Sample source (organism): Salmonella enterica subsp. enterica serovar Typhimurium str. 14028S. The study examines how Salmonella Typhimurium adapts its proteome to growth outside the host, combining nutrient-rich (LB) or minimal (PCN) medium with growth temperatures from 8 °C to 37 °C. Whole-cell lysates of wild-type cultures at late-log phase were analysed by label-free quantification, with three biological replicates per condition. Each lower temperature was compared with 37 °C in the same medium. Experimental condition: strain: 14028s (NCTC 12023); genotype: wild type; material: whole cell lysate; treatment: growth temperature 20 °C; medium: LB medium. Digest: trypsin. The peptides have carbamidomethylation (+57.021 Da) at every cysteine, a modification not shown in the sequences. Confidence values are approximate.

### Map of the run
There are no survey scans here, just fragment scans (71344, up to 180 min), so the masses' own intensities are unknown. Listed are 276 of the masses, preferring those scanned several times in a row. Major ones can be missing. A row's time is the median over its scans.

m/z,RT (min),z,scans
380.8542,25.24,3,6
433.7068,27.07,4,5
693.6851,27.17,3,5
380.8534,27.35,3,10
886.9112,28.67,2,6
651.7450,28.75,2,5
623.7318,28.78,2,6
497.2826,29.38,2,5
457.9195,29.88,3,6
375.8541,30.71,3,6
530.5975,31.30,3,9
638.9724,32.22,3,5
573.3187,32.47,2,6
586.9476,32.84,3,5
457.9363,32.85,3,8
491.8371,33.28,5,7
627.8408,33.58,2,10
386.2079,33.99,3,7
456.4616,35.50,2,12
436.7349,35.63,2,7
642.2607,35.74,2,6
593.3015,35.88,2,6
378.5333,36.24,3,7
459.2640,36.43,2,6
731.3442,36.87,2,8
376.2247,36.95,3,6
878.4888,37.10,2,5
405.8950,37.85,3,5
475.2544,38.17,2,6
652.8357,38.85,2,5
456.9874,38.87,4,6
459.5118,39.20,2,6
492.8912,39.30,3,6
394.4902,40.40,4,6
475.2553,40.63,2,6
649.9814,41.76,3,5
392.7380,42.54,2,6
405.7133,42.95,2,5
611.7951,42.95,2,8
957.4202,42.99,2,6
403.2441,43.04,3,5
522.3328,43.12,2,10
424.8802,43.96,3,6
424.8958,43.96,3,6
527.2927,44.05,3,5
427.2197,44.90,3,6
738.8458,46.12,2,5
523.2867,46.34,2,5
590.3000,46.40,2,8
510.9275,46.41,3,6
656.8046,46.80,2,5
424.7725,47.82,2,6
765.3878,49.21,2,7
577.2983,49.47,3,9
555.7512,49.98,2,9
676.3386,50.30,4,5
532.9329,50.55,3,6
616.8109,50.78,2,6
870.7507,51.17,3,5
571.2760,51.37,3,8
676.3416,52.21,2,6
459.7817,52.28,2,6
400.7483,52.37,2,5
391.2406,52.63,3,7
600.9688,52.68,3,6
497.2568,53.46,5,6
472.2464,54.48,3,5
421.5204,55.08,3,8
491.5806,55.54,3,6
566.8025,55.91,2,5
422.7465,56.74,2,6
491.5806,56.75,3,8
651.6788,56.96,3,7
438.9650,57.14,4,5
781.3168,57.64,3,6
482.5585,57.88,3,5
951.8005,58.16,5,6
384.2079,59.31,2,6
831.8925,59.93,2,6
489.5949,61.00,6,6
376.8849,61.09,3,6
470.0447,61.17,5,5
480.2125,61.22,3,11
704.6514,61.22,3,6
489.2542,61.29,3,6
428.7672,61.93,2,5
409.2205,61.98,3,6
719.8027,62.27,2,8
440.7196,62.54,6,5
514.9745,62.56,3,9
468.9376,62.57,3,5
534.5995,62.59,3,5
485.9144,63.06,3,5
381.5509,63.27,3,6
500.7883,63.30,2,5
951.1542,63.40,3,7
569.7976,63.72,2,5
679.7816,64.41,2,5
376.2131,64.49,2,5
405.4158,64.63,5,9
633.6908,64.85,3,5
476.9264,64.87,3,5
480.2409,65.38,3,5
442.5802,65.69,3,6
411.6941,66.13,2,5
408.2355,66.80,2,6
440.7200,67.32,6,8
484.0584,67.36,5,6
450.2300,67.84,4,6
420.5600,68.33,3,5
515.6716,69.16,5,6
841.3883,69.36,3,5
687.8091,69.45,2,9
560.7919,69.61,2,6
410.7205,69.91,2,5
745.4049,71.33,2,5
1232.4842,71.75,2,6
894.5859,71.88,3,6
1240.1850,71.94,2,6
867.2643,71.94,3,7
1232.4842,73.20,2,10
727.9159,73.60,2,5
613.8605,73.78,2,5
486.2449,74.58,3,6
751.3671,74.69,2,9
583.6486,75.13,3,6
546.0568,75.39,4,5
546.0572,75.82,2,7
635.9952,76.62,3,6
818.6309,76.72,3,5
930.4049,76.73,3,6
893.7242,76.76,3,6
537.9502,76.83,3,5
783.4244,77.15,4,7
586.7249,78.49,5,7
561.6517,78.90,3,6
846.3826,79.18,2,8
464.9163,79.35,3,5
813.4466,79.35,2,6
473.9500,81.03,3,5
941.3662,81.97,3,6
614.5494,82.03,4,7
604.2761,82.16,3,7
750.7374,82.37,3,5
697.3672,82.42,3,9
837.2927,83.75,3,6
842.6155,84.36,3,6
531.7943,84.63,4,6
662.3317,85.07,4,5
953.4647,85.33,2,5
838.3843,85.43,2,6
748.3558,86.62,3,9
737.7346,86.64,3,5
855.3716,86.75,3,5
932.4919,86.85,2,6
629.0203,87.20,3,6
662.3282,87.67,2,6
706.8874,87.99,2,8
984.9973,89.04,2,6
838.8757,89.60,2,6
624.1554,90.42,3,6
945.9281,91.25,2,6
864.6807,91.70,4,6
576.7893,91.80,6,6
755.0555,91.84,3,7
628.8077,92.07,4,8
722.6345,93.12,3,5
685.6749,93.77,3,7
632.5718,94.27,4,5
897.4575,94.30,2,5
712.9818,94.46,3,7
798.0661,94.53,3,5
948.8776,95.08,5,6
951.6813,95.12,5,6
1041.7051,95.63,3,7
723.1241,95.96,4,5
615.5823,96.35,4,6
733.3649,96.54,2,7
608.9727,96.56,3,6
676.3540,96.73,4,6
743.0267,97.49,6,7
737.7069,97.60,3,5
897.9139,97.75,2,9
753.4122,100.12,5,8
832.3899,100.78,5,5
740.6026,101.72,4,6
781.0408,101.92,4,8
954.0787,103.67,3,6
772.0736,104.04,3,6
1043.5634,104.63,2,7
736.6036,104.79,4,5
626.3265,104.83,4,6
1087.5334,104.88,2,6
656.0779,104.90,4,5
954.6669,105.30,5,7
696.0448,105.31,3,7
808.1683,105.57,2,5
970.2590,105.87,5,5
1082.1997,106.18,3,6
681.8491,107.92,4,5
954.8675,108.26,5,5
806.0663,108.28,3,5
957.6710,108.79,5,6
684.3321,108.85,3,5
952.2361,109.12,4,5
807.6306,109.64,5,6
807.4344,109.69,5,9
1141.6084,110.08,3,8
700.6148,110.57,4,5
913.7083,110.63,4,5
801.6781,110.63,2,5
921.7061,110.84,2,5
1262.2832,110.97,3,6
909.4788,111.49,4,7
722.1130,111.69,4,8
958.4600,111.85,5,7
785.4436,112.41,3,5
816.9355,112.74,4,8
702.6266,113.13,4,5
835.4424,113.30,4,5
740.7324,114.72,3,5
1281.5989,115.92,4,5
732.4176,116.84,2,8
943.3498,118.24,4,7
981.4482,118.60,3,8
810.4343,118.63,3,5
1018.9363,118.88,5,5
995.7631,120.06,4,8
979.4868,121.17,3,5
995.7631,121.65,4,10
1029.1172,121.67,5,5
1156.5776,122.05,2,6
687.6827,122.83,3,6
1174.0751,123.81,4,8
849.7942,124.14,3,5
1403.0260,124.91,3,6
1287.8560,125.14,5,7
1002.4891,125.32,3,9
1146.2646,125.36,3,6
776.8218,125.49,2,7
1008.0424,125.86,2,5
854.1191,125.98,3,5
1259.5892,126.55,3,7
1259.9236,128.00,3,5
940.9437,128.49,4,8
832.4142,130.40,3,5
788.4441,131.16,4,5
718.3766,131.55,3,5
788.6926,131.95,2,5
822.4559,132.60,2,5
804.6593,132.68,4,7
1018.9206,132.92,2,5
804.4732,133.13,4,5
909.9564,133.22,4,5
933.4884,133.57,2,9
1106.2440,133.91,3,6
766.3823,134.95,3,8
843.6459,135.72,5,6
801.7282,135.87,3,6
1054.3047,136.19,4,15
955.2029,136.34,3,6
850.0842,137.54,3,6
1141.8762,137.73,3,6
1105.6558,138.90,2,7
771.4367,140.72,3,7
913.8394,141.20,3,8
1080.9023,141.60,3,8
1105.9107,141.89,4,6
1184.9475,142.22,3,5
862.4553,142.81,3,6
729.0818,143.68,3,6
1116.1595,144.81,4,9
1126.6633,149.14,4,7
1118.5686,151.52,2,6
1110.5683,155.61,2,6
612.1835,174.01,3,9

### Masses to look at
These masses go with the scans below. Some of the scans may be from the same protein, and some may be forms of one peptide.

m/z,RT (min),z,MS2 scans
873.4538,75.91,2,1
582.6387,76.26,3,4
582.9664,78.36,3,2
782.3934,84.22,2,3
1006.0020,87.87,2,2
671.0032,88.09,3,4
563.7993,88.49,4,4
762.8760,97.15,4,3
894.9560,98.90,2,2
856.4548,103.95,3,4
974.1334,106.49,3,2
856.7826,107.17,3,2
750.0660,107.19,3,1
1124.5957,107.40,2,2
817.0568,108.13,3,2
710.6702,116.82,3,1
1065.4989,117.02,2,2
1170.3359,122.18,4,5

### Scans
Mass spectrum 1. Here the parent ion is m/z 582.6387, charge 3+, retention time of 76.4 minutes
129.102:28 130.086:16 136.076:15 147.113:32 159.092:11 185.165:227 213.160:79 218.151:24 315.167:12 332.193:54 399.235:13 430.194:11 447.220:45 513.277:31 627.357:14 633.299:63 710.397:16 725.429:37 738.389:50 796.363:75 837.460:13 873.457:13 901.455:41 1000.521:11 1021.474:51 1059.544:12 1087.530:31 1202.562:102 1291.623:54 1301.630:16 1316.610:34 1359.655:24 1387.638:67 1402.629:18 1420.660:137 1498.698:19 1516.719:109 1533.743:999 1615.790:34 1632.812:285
Interpreted peaks: 147.11 y1; 218.15 y2; 332.19 y3; 447.22 y4; 633.30 y5; 796.36 y6; 1021.47 y8; 1291.62 y10; 1420.66 y11; 1533.74 y12; 1632.81 y13; 213.16 b2; 725.43 b6; 129.10 y1-H2O; 130.09 y1-NH3; 315.17 y3-NH3; 430.19 y4-NH3; 1516.72 y12-NH3; 1615.79 y13-NH3; 185.17 a2; 873.46 prec 2+; 399.24 internal-LER; 513.28 internal-LERN; 136.08 Y immonium; 159.09 W immonium
Interpretation: IVLERNPQYWDNAK 0.99
Source protein: Periplasmic oligopeptide-binding protein OppA (oppA, P06202)

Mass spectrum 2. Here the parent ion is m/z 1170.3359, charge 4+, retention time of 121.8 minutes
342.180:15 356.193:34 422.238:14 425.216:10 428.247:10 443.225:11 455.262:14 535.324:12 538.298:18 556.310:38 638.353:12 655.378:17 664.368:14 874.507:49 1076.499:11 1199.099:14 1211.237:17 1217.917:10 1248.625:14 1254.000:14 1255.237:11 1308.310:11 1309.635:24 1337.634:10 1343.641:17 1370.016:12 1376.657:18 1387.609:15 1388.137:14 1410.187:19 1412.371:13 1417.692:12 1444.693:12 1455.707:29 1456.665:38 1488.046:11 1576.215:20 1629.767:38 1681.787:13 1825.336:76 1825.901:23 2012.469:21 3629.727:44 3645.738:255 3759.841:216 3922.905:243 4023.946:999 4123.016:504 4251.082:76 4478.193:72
Interpreted peaks: 422.24 y3; 535.32 y4; 664.37 y5; 874.51 y7; 3759.84 y32; 3922.91 y33; 1308.31 y33 3+; 4023.95 y34; 2012.47 y34 2+; 4123.02 y35; 4251.08 y36; 1417.69 y36 3+; 1455.71 y37 3+; 4478.19 y38; 428.25 b4; 556.31 b5; 655.38 b6; 3629.73 y31-NH3; 538.30 b5-H2O; 638.35 b6-NH3; 342.18 internal-NQV; 356.19 internal-INQ; 443.23 internal-NQVT; 455.26 internal-VINQ
Interpretation: TVINQVTYLPISSEVTDVNRYRSGEIDMTYNNMPIELFQK 0.90
Source protein: Periplasmic oligopeptide-binding protein OppA (oppA, P06202)

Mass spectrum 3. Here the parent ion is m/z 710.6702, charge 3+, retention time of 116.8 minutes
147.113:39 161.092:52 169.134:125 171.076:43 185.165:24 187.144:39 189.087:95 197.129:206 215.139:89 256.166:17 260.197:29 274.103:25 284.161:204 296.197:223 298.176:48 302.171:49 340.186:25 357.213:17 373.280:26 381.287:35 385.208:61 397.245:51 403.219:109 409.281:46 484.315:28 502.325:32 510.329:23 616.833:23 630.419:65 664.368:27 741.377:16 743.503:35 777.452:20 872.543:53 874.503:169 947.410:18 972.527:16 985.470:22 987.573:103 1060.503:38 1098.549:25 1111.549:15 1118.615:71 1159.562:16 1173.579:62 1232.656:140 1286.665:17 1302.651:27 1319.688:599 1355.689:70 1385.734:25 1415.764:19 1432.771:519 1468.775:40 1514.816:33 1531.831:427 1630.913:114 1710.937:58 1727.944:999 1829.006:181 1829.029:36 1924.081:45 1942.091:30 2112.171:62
Interpreted peaks: 147.11 y1; 664.37 y5; 777.45 y6; 874.50 y7; 274.10 b3
Interpretation: SGEIDMTYNNMPIELFQK 0.90
Source protein: Periplasmic oligopeptide-binding protein OppA (oppA, P06202)
Probable second peptide in the scan: STLTPVVISNMDEIKELIK (3+, m/z 710.73): 189.09 b2; 260.20 y2; 302.17 b3; 373.28 y3; 403.22 b4; 502.33 y4; 630.42 y5; 743.50 y6; 872.54 y7; 987.57 y8; 1118.62 y9; 1232.66 y10; 1319.69 y11; 1432.77 y12; 1531.83 y13; 1630.91 y14; 1829.01 y16; 1942.09 y17

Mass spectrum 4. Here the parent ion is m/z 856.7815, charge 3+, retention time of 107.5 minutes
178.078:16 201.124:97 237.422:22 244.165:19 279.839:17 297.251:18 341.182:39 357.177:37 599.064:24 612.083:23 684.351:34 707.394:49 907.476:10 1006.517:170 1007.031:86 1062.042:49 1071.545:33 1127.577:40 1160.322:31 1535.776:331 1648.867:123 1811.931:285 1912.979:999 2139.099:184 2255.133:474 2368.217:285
Interpreted peaks: 707.39 y5; 1535.78 y13; 1648.87 y14; 1811.93 y15; 1912.98 y16; 2255.13 y19; 2368.22 y20; 201.12 b2; 1062.04 y18-NH3 2+; 357.18 internal-IN(deam)Q
Interpretation: TVIN(deam)QVTYLPISSEVTDVNRYR 0.50; or TVINQVTYLPISSEVTDVNRYR via the M+1 peak 0.15; or TVINQ(deam)VTYLPISSEVTDVNRYR 0.15; or something else 0.20
Source protein: Periplasmic oligopeptide-binding protein OppA (oppA, P06202)

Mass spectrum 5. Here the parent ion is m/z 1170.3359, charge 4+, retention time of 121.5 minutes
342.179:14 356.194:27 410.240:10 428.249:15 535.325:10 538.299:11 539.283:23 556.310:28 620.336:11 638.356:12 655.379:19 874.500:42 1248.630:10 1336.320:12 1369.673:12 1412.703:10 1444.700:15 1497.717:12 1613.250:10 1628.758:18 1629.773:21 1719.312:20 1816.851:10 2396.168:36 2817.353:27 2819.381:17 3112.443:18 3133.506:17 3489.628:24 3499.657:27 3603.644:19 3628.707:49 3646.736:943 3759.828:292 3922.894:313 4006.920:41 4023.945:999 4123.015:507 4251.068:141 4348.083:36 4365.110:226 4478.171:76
The same precursor as scan 2 and at about the same time. Recurring here: scan 2's y4, y7, y32, y33, y34, y35, y36 and y38.
Interpreted peaks: 535.33 y4; 874.50 y7; 3133.51 y26; 3646.74 y31; 3759.83 y32; 3922.89 y33; 4023.95 y34; 4123.02 y35; 4251.07 y36; 4365.11 y37; 4478.17 y38; 428.25 b4; 556.31 b5; 655.38 b6; 3628.71 y31-H2O; 4006.92 y34-NH3; 4348.08 y37-NH3; 410.24 b4-H2O; 538.30 b5-H2O; 539.28 b5-NH3; 638.36 b6-NH3; 342.18 internal-NQV; 356.19 internal-INQ
Interpretation: TVINQVTYLPISSEVTDVNRYRSGEIDMTYNNMPIELFQK 0.90
Source protein: Periplasmic oligopeptide-binding protein OppA (oppA, P06202)

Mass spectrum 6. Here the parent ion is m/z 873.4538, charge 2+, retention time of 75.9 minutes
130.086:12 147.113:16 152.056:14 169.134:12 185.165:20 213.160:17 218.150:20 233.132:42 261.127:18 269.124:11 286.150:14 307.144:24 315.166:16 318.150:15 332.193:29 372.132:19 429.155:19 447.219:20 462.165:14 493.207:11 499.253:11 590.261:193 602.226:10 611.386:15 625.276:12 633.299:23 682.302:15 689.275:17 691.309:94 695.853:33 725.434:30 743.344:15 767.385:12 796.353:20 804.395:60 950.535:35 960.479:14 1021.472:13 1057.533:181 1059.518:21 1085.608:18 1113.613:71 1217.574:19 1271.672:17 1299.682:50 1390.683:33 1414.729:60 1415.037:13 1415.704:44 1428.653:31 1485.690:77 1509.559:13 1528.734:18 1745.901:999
Same neutral mass as scan 1, at another charge. Recurring here: scan 1's b6, y1, y2, y3, y4, y5, y6 and y8.
Interpreted peaks: 147.11 y1; 218.15 y2; 332.19 y3; 447.22 y4; 633.30 y5; 796.35 y6; 1021.47 y8; 767.39 y12 2+; 213.16 b2; 611.39 b5; 725.43 b6; 950.54 b8; 1113.61 b9; 1299.68 b10; 1414.73 b11; 1528.73 b12; 130.09 y1-NH3; 315.17 y3-NH3; 185.17 a2; 1085.61 a9; 1745.90 prec
Interpretation: IVLERNPQYWDNAK 0.99
Source protein: Periplasmic oligopeptide-binding protein OppA (oppA, P06202)

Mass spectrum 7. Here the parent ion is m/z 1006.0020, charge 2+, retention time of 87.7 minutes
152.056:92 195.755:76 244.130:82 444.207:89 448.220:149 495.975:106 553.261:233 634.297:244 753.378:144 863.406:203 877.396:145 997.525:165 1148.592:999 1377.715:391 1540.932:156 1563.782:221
Interpreted peaks: 553.26 y5; 753.38 y7; 1148.59 y11; 1377.72 y13; 1563.78 y14; 448.22 b4; 634.30 b5; 863.41 b7; 244.13 internal-DK
Interpretation: FGDKWTQPANIVTN(deam)GAYK 0.80; or something else 0.20
Source protein: Periplasmic oligopeptide-binding protein OppA (oppA, P06202), if the peptide is right

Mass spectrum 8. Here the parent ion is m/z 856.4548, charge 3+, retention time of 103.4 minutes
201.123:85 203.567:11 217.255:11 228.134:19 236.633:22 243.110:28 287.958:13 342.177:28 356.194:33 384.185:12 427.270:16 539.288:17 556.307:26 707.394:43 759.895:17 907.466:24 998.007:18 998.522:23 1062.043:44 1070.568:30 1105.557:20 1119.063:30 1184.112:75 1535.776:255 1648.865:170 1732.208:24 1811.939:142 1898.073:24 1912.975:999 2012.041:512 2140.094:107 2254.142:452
Against scan 2, the neutral mass is about 2110.97 Da lighter. The peaks in common include that scan's b5. Moved by the same mass: that scan's y32 to 1648.87 (y14 here), y33 to 1811.94 (y15 here), y34 to 1912.98 (y16 here), y35 to 2012.04 (y17 here), y36 to 2140.09 (y18 here).
Interpreted peaks: 707.39 y5; 1535.78 y13; 1648.87 y14; 1811.94 y15; 1912.98 y16; 2012.04 y17; 2140.09 y18; 2254.14 y19; 1184.11 y20 2+; 201.12 b2; 556.31 b5; 998.01 y17-NH3 2+; 1062.04 y18-NH3 2+; 1119.06 y19-NH3 2+; 228.13 internal-IN; 243.11 internal-NQ; 342.18 internal-NQV; 356.19 internal-INQ
Interpretation: TVINQVTYLPISSEVTDVNRYR 0.90
Source protein: Periplasmic oligopeptide-binding protein OppA (oppA, P06202)

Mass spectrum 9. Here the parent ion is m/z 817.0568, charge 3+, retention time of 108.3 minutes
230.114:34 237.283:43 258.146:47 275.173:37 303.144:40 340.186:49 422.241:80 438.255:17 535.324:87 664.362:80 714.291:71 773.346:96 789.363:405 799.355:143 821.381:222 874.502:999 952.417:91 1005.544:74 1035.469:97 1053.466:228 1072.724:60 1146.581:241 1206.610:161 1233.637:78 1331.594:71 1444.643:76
Relative to scan 2, this peptide measures about 2229.17 Da lighter. Recurring here: scan 2's y3, y4, y5 and y7.
Interpreted peaks: 275.17 y2; 422.24 y3; 535.32 y4; 664.36 y5; 874.50 y7; 1005.54 y8; 1233.64 y10; 821.38 b7; 952.42 b8; 1053.47 b9; 258.15 y2-NH3; 303.14 b2-NH3; 1035.47 b9-H2O; 714.29 b12-NH3 2+; 340.19 internal-PIE
Interpretation: YRSGEIDMTYNNMPIELFQK 0.99
Source protein: Periplasmic oligopeptide-binding protein OppA (oppA, P06202)

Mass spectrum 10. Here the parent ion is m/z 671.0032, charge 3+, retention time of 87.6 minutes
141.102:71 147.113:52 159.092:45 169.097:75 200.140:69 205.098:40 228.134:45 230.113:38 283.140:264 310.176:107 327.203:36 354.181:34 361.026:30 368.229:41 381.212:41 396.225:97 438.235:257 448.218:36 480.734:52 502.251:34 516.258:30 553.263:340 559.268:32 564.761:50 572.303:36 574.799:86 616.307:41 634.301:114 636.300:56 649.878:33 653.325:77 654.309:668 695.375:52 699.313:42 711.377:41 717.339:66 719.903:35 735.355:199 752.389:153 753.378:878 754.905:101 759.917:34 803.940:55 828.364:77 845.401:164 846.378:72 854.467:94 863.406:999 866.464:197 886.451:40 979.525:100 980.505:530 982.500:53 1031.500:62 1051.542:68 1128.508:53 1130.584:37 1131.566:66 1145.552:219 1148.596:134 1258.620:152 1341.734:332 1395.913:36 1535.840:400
Interpreted peaks: 147.11 y1; 310.18 y2; 381.21 y3; 438.24 y4; 553.26 y5; 654.31 y6; 753.38 y7; 866.46 y8; 980.51 y9; 1051.54 y10; 1148.60 y11; 574.80 y11 2+; 205.10 b2; 448.22 b4; 634.30 b5; 735.36 b6; 863.41 b7; 480.73 b8 2+; 1031.50 b9; 516.26 b9 2+; 1145.55 b10; 1258.62 b11; 636.30 y6-H2O; 1130.58 y11-H2O; 1131.57 y11-NH3; 717.34 b6-H2O; 845.40 b7-H2O; 846.38 b7-NH3; 1128.51 b10-NH3; 564.76 b10-NH3 2+; 141.10 internal-PA-CO; 169.10 internal-PA; 200.14 internal-NI-CO; 228.13 internal-NI; 230.11 internal-TQ; 283.14 internal-PAN; 327.20 internal-NIV; 396.23 internal-PANI; 159.09 W immonium
Interpretation: FGDKWTQPANIVTN(deam)GAYK 0.99
Source protein: Periplasmic oligopeptide-binding protein OppA (oppA, P06202)

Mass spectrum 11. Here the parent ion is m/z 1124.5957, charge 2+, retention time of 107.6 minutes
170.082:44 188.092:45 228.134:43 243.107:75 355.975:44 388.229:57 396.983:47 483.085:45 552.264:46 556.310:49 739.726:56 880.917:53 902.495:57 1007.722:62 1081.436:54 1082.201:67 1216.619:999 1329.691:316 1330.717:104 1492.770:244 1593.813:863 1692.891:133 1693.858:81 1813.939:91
Compared with scan 8, the neutral mass is about 319.17 Da lighter. The peaks in common include that scan's b5. Moved by the same mass: scan 8's y5 to 388.23 (y3 here), y13 to 1216.62 (y11 here), y14 to 1329.69 (y12 here), y15 to 1492.77 (y13 here), y16 to 1593.81 (y14 here).
Interpreted peaks: 388.23 y3; 1216.62 y11; 1329.69 y12; 1492.77 y13; 1593.81 y14; 1692.89 y15; 556.31 b5; 228.13 internal-IN; 243.11 internal-NQ
Interpretation: TVINQVTYLPISSEVTDVNR 0.90
Source protein: Periplasmic oligopeptide-binding protein OppA (oppA, P06202)

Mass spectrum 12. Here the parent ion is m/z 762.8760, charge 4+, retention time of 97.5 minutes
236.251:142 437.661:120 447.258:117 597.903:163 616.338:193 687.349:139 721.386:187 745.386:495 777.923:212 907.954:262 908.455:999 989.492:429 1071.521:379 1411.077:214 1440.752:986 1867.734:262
Interpreted peaks: 616.34 y5; 745.39 y6; 908.46 y7; 1071.52 y8; 1440.75 b12; 907.95 b15 2+; 989.49 b16 2+
Interpretation: KEIPNEVRVDPYLCTYYYEINNQK 0.90
Source protein: Periplasmic oligopeptide-binding protein OppA (oppA, P06202)

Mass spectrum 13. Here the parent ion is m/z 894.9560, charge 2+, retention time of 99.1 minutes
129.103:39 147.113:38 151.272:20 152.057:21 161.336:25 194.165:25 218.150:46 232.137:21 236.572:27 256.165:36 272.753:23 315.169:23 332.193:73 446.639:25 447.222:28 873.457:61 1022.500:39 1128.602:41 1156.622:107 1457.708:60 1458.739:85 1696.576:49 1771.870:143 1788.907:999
Interpreted peaks: 147.11 y1; 218.15 y2; 332.19 y3; 447.22 y4; 256.17 b2; 1457.71 b11; 315.17 y3-NH3; 129.10 a1; 1788.91 prec
Interpretation: (carb)-IVLERNPQYWDNAK 0.40; or something else 0.60
Source protein: Periplasmic oligopeptide-binding protein OppA (oppA, P06202), if the peptide is right

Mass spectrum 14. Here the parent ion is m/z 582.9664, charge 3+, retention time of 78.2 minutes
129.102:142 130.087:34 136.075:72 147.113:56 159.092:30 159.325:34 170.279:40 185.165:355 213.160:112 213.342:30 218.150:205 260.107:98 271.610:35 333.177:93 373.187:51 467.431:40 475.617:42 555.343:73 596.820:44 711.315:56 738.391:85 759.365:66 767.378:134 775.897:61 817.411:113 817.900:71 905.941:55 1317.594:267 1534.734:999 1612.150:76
Compared with scan 1, this peptide measures about 0.98 Da heavier. Recurring here: that scan's b2, y1 and y2. Shifted by that mass: scan 1's y3 to 333.18, y12 to 1534.73.
Interpreted peaks: 147.11 y1; 218.15 y2; 333.18 y3; 1534.73 y12; 817.41 y13 2+; 213.16 b2; 129.10 y1-H2O; 130.09 y1-NH3; 759.37 y12-NH3 2+; 185.17 a2; 136.08 Y immonium; 159.09 W immonium
Interpretation: IVLERNPQYWDN(deam)AK 0.90
Source protein: Periplasmic oligopeptide-binding protein OppA (oppA, P06202)

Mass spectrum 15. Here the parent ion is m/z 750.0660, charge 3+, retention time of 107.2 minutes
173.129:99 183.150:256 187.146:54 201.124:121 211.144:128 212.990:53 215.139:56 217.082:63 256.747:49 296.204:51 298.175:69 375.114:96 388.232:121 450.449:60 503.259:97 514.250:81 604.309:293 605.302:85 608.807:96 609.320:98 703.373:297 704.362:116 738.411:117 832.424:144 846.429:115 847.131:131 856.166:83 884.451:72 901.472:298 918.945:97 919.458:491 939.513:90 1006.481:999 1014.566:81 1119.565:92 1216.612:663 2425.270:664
Relative to scan 8, the neutral mass is about 319.17 Da lighter. Recurring here: that scan's b2. Shifted by that mass: scan 8's y5 to 388.23 (y3 here), y13 to 1216.61 (y11 here).
Interpreted peaks: 388.23 y3; 503.26 y4; 604.31 y5; 703.37 y6; 832.42 y7; 919.46 y8; 1006.48 y9; 1119.57 y10; 1216.61 y11; 608.81 y11 2+; 201.12 b2; 738.41 b7-H2O; 901.47 b8-H2O; 1014.57 b9-H2O; 173.13 a2; 183.15 internal-LP-CO; 211.14 internal-LP; 217.08 internal-SE; 298.18 internal-PIS; 514.25 internal-PISSE
Interpretation: TVINQVTYLPISSEVTDVNR 0.99
Source protein: Periplasmic oligopeptide-binding protein OppA (oppA, P06202)

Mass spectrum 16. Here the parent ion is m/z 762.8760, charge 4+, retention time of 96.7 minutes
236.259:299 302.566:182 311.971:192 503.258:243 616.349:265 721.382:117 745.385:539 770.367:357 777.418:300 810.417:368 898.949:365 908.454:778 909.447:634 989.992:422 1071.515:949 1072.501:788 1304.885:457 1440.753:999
The same precursor as scan 12. Shared peaks include scan 12's b12, y5, y6, y7 and y8.
Interpreted peaks: 503.26 y4; 616.35 y5; 745.39 y6; 908.45 y7; 1071.52 y8; 1440.75 b12; 777.42 b13 2+; 898.95 b15-H2O 2+
Interpretation: KEIPNEVRVDPYLCTYYYEINNQK 0.90
Source protein: Periplasmic oligopeptide-binding protein OppA (oppA, P06202)

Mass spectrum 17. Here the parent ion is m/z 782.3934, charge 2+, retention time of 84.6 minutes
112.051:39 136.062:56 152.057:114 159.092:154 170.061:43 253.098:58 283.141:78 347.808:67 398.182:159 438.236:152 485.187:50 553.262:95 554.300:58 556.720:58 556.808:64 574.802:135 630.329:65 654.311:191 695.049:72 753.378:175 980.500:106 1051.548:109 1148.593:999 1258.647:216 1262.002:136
Relative to scan 10, the neutral mass is about 447.22 Da lighter. Recurring here: that scan's y4, y5, y6, y7, y9, y10, y11 and y11 2+.
Interpreted peaks: 438.24 y4; 553.26 y5; 654.31 y6; 753.38 y7; 980.50 y9; 1051.55 y10; 1148.59 y11; 574.80 y11 2+; 1258.65 y12-H2O; 398.18 b3-H2O; 283.14 internal-PAN; 159.09 W immonium
Interpretation: WTQPANIVTN(deam)GAYK 0.99
Source protein: Periplasmic oligopeptide-binding protein OppA (oppA, P06202)

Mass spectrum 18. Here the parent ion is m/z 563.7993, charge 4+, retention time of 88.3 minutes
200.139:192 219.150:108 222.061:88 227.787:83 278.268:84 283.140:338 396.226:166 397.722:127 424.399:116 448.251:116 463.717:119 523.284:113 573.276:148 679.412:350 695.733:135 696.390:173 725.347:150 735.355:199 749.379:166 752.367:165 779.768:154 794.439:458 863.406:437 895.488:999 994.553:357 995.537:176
Against scan 10, this peptide measures about 241.18 Da heavier. The peaks in common include scan 10's b6 and b7. Shifted by that mass: scan 10's y4 to 679.41 (y6 here), y5 to 794.44 (y7 here), y6 to 895.49 (y8 here), y7 to 994.55 (y9 here).
Interpreted peaks: 679.41 y6; 794.44 y7; 397.72 y7 2+; 895.49 y8; 448.25 y8 2+; 994.55 y9; 735.36 b6; 863.41 b7; 573.28 b10 2+; 283.14 internal-PAN; 396.23 internal-PANI
Interpretation: FGDKWTQPANIVTN(deam)GAYKLK 0.90
Source protein: Periplasmic oligopeptide-binding protein OppA (oppA, P06202)

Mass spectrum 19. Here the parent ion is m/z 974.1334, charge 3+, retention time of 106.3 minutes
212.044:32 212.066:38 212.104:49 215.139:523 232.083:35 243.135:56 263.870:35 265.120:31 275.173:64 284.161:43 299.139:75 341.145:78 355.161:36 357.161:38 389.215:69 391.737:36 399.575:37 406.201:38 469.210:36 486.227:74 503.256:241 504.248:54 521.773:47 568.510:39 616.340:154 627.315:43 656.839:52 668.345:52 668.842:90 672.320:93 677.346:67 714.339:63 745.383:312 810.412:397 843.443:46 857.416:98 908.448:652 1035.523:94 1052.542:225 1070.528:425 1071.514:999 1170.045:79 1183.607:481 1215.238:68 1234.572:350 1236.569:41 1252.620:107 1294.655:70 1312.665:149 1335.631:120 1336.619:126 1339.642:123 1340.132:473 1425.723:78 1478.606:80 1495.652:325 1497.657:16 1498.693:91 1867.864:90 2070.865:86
Against scan 12, this peptide measures about 128.10 Da lighter. Recurring here: scan 12's y5, y6, y7 and y8. Shifted by that mass: scan 12's b12 to 1312.67 (b11 here).
Interpreted peaks: 275.17 y2; 389.22 y3; 503.26 y4; 616.34 y5; 745.38 y6; 908.45 y7; 1071.51 y8; 1234.57 y9; 1335.63 y10; 1495.65 y11; 1339.64 y21 2+; 243.14 b2; 1052.54 b9; 1312.67 b11; 656.84 b11 2+; 1425.72 b12; 486.23 y4-NH3; 1478.61 y11-NH3; 1035.52 b9-NH3; 1294.66 b11-H2O; 215.14 a2; 212.10 internal-PN; 265.12 internal-TY; 341.15 internal-PNE; 406.20 internal-YEI
Interpretation: EIPNEVRVDPYLCTYYYEINNQK 0.99
Source protein: Periplasmic oligopeptide-binding protein OppA (oppA, P06202)

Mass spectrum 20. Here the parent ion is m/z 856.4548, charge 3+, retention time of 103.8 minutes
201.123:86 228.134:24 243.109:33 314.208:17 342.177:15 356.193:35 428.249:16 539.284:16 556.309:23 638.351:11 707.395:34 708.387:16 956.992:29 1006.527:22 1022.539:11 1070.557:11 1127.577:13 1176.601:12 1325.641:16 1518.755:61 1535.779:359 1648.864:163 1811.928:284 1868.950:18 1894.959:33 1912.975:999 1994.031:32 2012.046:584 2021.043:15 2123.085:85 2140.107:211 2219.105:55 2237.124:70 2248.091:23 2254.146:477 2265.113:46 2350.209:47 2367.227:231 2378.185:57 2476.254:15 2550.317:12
The same precursor as scan 8 and at about the same time. Recurring here: that scan's y5, y13, y14, y15, y16, y17, y18 and y19.
Interpreted peaks: 707.40 y5; 1022.54 y8; 1325.64 y11; 1535.78 y13; 1648.86 y14; 1811.93 y15; 1912.98 y16; 956.99 y16 2+; 2012.05 y17; 1006.53 y17 2+; 2140.11 y18; 1070.56 y18 2+; 2254.15 y19; 1127.58 y19 2+; 2367.23 y20; 201.12 b2; 314.21 b3; 428.25 b4; 556.31 b5; 1518.76 y13-NH3; 1894.96 y16-H2O; 1994.03 y17-H2O; 2123.09 y18-NH3; 2237.12 y19-NH3; 2350.21 y20-NH3; 539.28 b5-NH3; 638.35 b6-NH3; 228.13 internal-IN; 243.11 internal-NQ; 342.18 internal-NQV; 356.19 internal-INQ
Interpretation: TVINQVTYLPISSEVTDVNRYR 0.99
Source protein: Periplasmic oligopeptide-binding protein OppA (oppA, P06202)

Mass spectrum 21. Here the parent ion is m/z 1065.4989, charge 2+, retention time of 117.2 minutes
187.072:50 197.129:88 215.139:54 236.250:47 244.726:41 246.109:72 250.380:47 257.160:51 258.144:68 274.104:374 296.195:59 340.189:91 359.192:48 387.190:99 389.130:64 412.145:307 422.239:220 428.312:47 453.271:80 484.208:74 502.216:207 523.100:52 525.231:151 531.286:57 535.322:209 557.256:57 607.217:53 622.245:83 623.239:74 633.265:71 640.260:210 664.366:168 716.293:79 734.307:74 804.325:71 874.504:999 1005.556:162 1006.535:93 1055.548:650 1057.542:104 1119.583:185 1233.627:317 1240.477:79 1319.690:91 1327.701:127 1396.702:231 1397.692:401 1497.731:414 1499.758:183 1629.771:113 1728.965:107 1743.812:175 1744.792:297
The same neutral mass as scan 3, in a different charge state and at about the same time. The peaks in common include scan 3's b3, y5 and y7.
Interpreted peaks: 422.24 y3; 535.32 y4; 664.37 y5; 874.50 y7; 1005.56 y8; 1119.58 y9; 1233.63 y10; 1396.70 y11; 1497.73 y12; 1743.81 y14; 274.10 b3; 387.19 b4; 502.22 b5; 633.27 b6; 734.31 b7; 257.16 y2-H2O; 258.14 y2-NH3; 484.21 b5-H2O; 716.29 b7-H2O; 246.11 a3; 359.19 a4; 187.07 internal-GE; 340.19 internal-PIE; 453.27 internal-PIEL
Interpretation: SGEIDMTYNNMPIELFQK 0.99
Source protein: Periplasmic oligopeptide-binding protein OppA (oppA, P06202)

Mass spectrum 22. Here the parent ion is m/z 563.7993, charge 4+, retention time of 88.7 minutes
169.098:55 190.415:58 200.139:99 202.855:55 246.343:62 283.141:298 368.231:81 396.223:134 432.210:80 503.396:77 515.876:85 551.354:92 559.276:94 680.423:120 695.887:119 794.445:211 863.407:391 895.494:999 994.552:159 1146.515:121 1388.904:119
Same precursor as scan 18 and at about the same time. Recurring here: that scan's b7, y7, y8 and y9.
Interpreted peaks: 551.35 y4; 794.45 y7; 895.49 y8; 994.55 y9; 863.41 b7; 432.21 b7 2+; 169.10 internal-PA; 283.14 internal-PAN; 396.22 internal-PANI
Interpretation: FGDKWTQPANIVTN(deam)GAYKLK 0.85; or something else 0.15
Source protein: Periplasmic oligopeptide-binding protein OppA (oppA, P06202)

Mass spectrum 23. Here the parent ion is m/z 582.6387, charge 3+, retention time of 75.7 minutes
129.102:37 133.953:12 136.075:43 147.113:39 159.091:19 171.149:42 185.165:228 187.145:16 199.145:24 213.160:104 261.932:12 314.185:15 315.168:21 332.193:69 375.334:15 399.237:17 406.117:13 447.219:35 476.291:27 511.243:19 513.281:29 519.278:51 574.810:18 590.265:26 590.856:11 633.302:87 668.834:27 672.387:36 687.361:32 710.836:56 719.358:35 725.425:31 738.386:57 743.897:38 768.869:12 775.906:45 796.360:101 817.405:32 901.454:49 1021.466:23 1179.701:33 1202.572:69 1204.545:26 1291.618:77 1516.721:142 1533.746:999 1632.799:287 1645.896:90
The same precursor as scan 1. Recurring here: that scan's y3, y4, y5, y6, y8, y10, y12 and y13.
Interpreted peaks: 147.11 y1; 332.19 y3; 447.22 y4; 633.30 y5; 796.36 y6; 1021.47 y8; 511.24 y8 2+; 1291.62 y10; 710.84 y11 2+; 1533.75 y12; 1632.80 y13; 213.16 b2; 725.43 b6; 129.10 y1-H2O; 314.19 y3-H2O; 315.17 y3-NH3; 1516.72 y12-NH3; 185.17 a2; 399.24 internal-LER; 513.28 internal-LERN; 136.08 Y immonium; 159.09 W immonium
Interpretation: IVLERNPQYWDNAK 0.99
Source protein: Periplasmic oligopeptide-binding protein OppA (oppA, P06202)

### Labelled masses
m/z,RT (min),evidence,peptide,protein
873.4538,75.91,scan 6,IVLERNPQYWDNAK,oppA
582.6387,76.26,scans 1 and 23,IVLERNPQYWDNAK,oppA
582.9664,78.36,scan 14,IVLERNPQYWDN(deam)AK,oppA
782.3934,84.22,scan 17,WTQPANIVTN(deam)GAYK,oppA
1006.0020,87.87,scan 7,FGDKWTQPANIVTN(deam)GAYK (uncertain),"oppA, if the peptide is right"
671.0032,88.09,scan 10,FGDKWTQPANIVTN(deam)GAYK,oppA
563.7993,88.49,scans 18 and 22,FGDKWTQPANIVTN(deam)GAYKLK,oppA
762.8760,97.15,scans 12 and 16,KEIPNEVRVDPYLCTYYYEINNQK,oppA
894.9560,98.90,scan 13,(carb)-IVLERNPQYWDNAK (only a guess),"oppA, if the peptide is right"
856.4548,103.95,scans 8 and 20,TVINQVTYLPISSEVTDVNRYR,oppA
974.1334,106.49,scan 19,EIPNEVRVDPYLCTYYYEINNQK,oppA
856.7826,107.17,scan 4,TVIN(deam)QVTYLPISSEVTDVNRYR (modification uncertain),oppA
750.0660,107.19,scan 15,TVINQVTYLPISSEVTDVNR,oppA
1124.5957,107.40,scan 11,TVINQVTYLPISSEVTDVNR,oppA
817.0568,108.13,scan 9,YRSGEIDMTYNNMPIELFQK,oppA
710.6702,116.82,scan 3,SGEIDMTYNNMPIELFQK,oppA
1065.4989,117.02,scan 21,SGEIDMTYNNMPIELFQK,oppA
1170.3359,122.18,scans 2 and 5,TVINQVTYLPISSEVTDVNRYRSGEIDMTYNNMPIELFQK,oppA

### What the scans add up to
- Scans 1, 2, 3, 4, 5, 6, 8, 9, 10, 11, 12, 14, 15, 16, 17, 18, 19, 20, 21, 22 and 23: 11 peptides of Periplasmic oligopeptide-binding protein OppA (oppA, P06202). These scans cover residues 201-220, 228-281 and 284-307 of its 543 residues. Scans 7 and 13 may belong here too.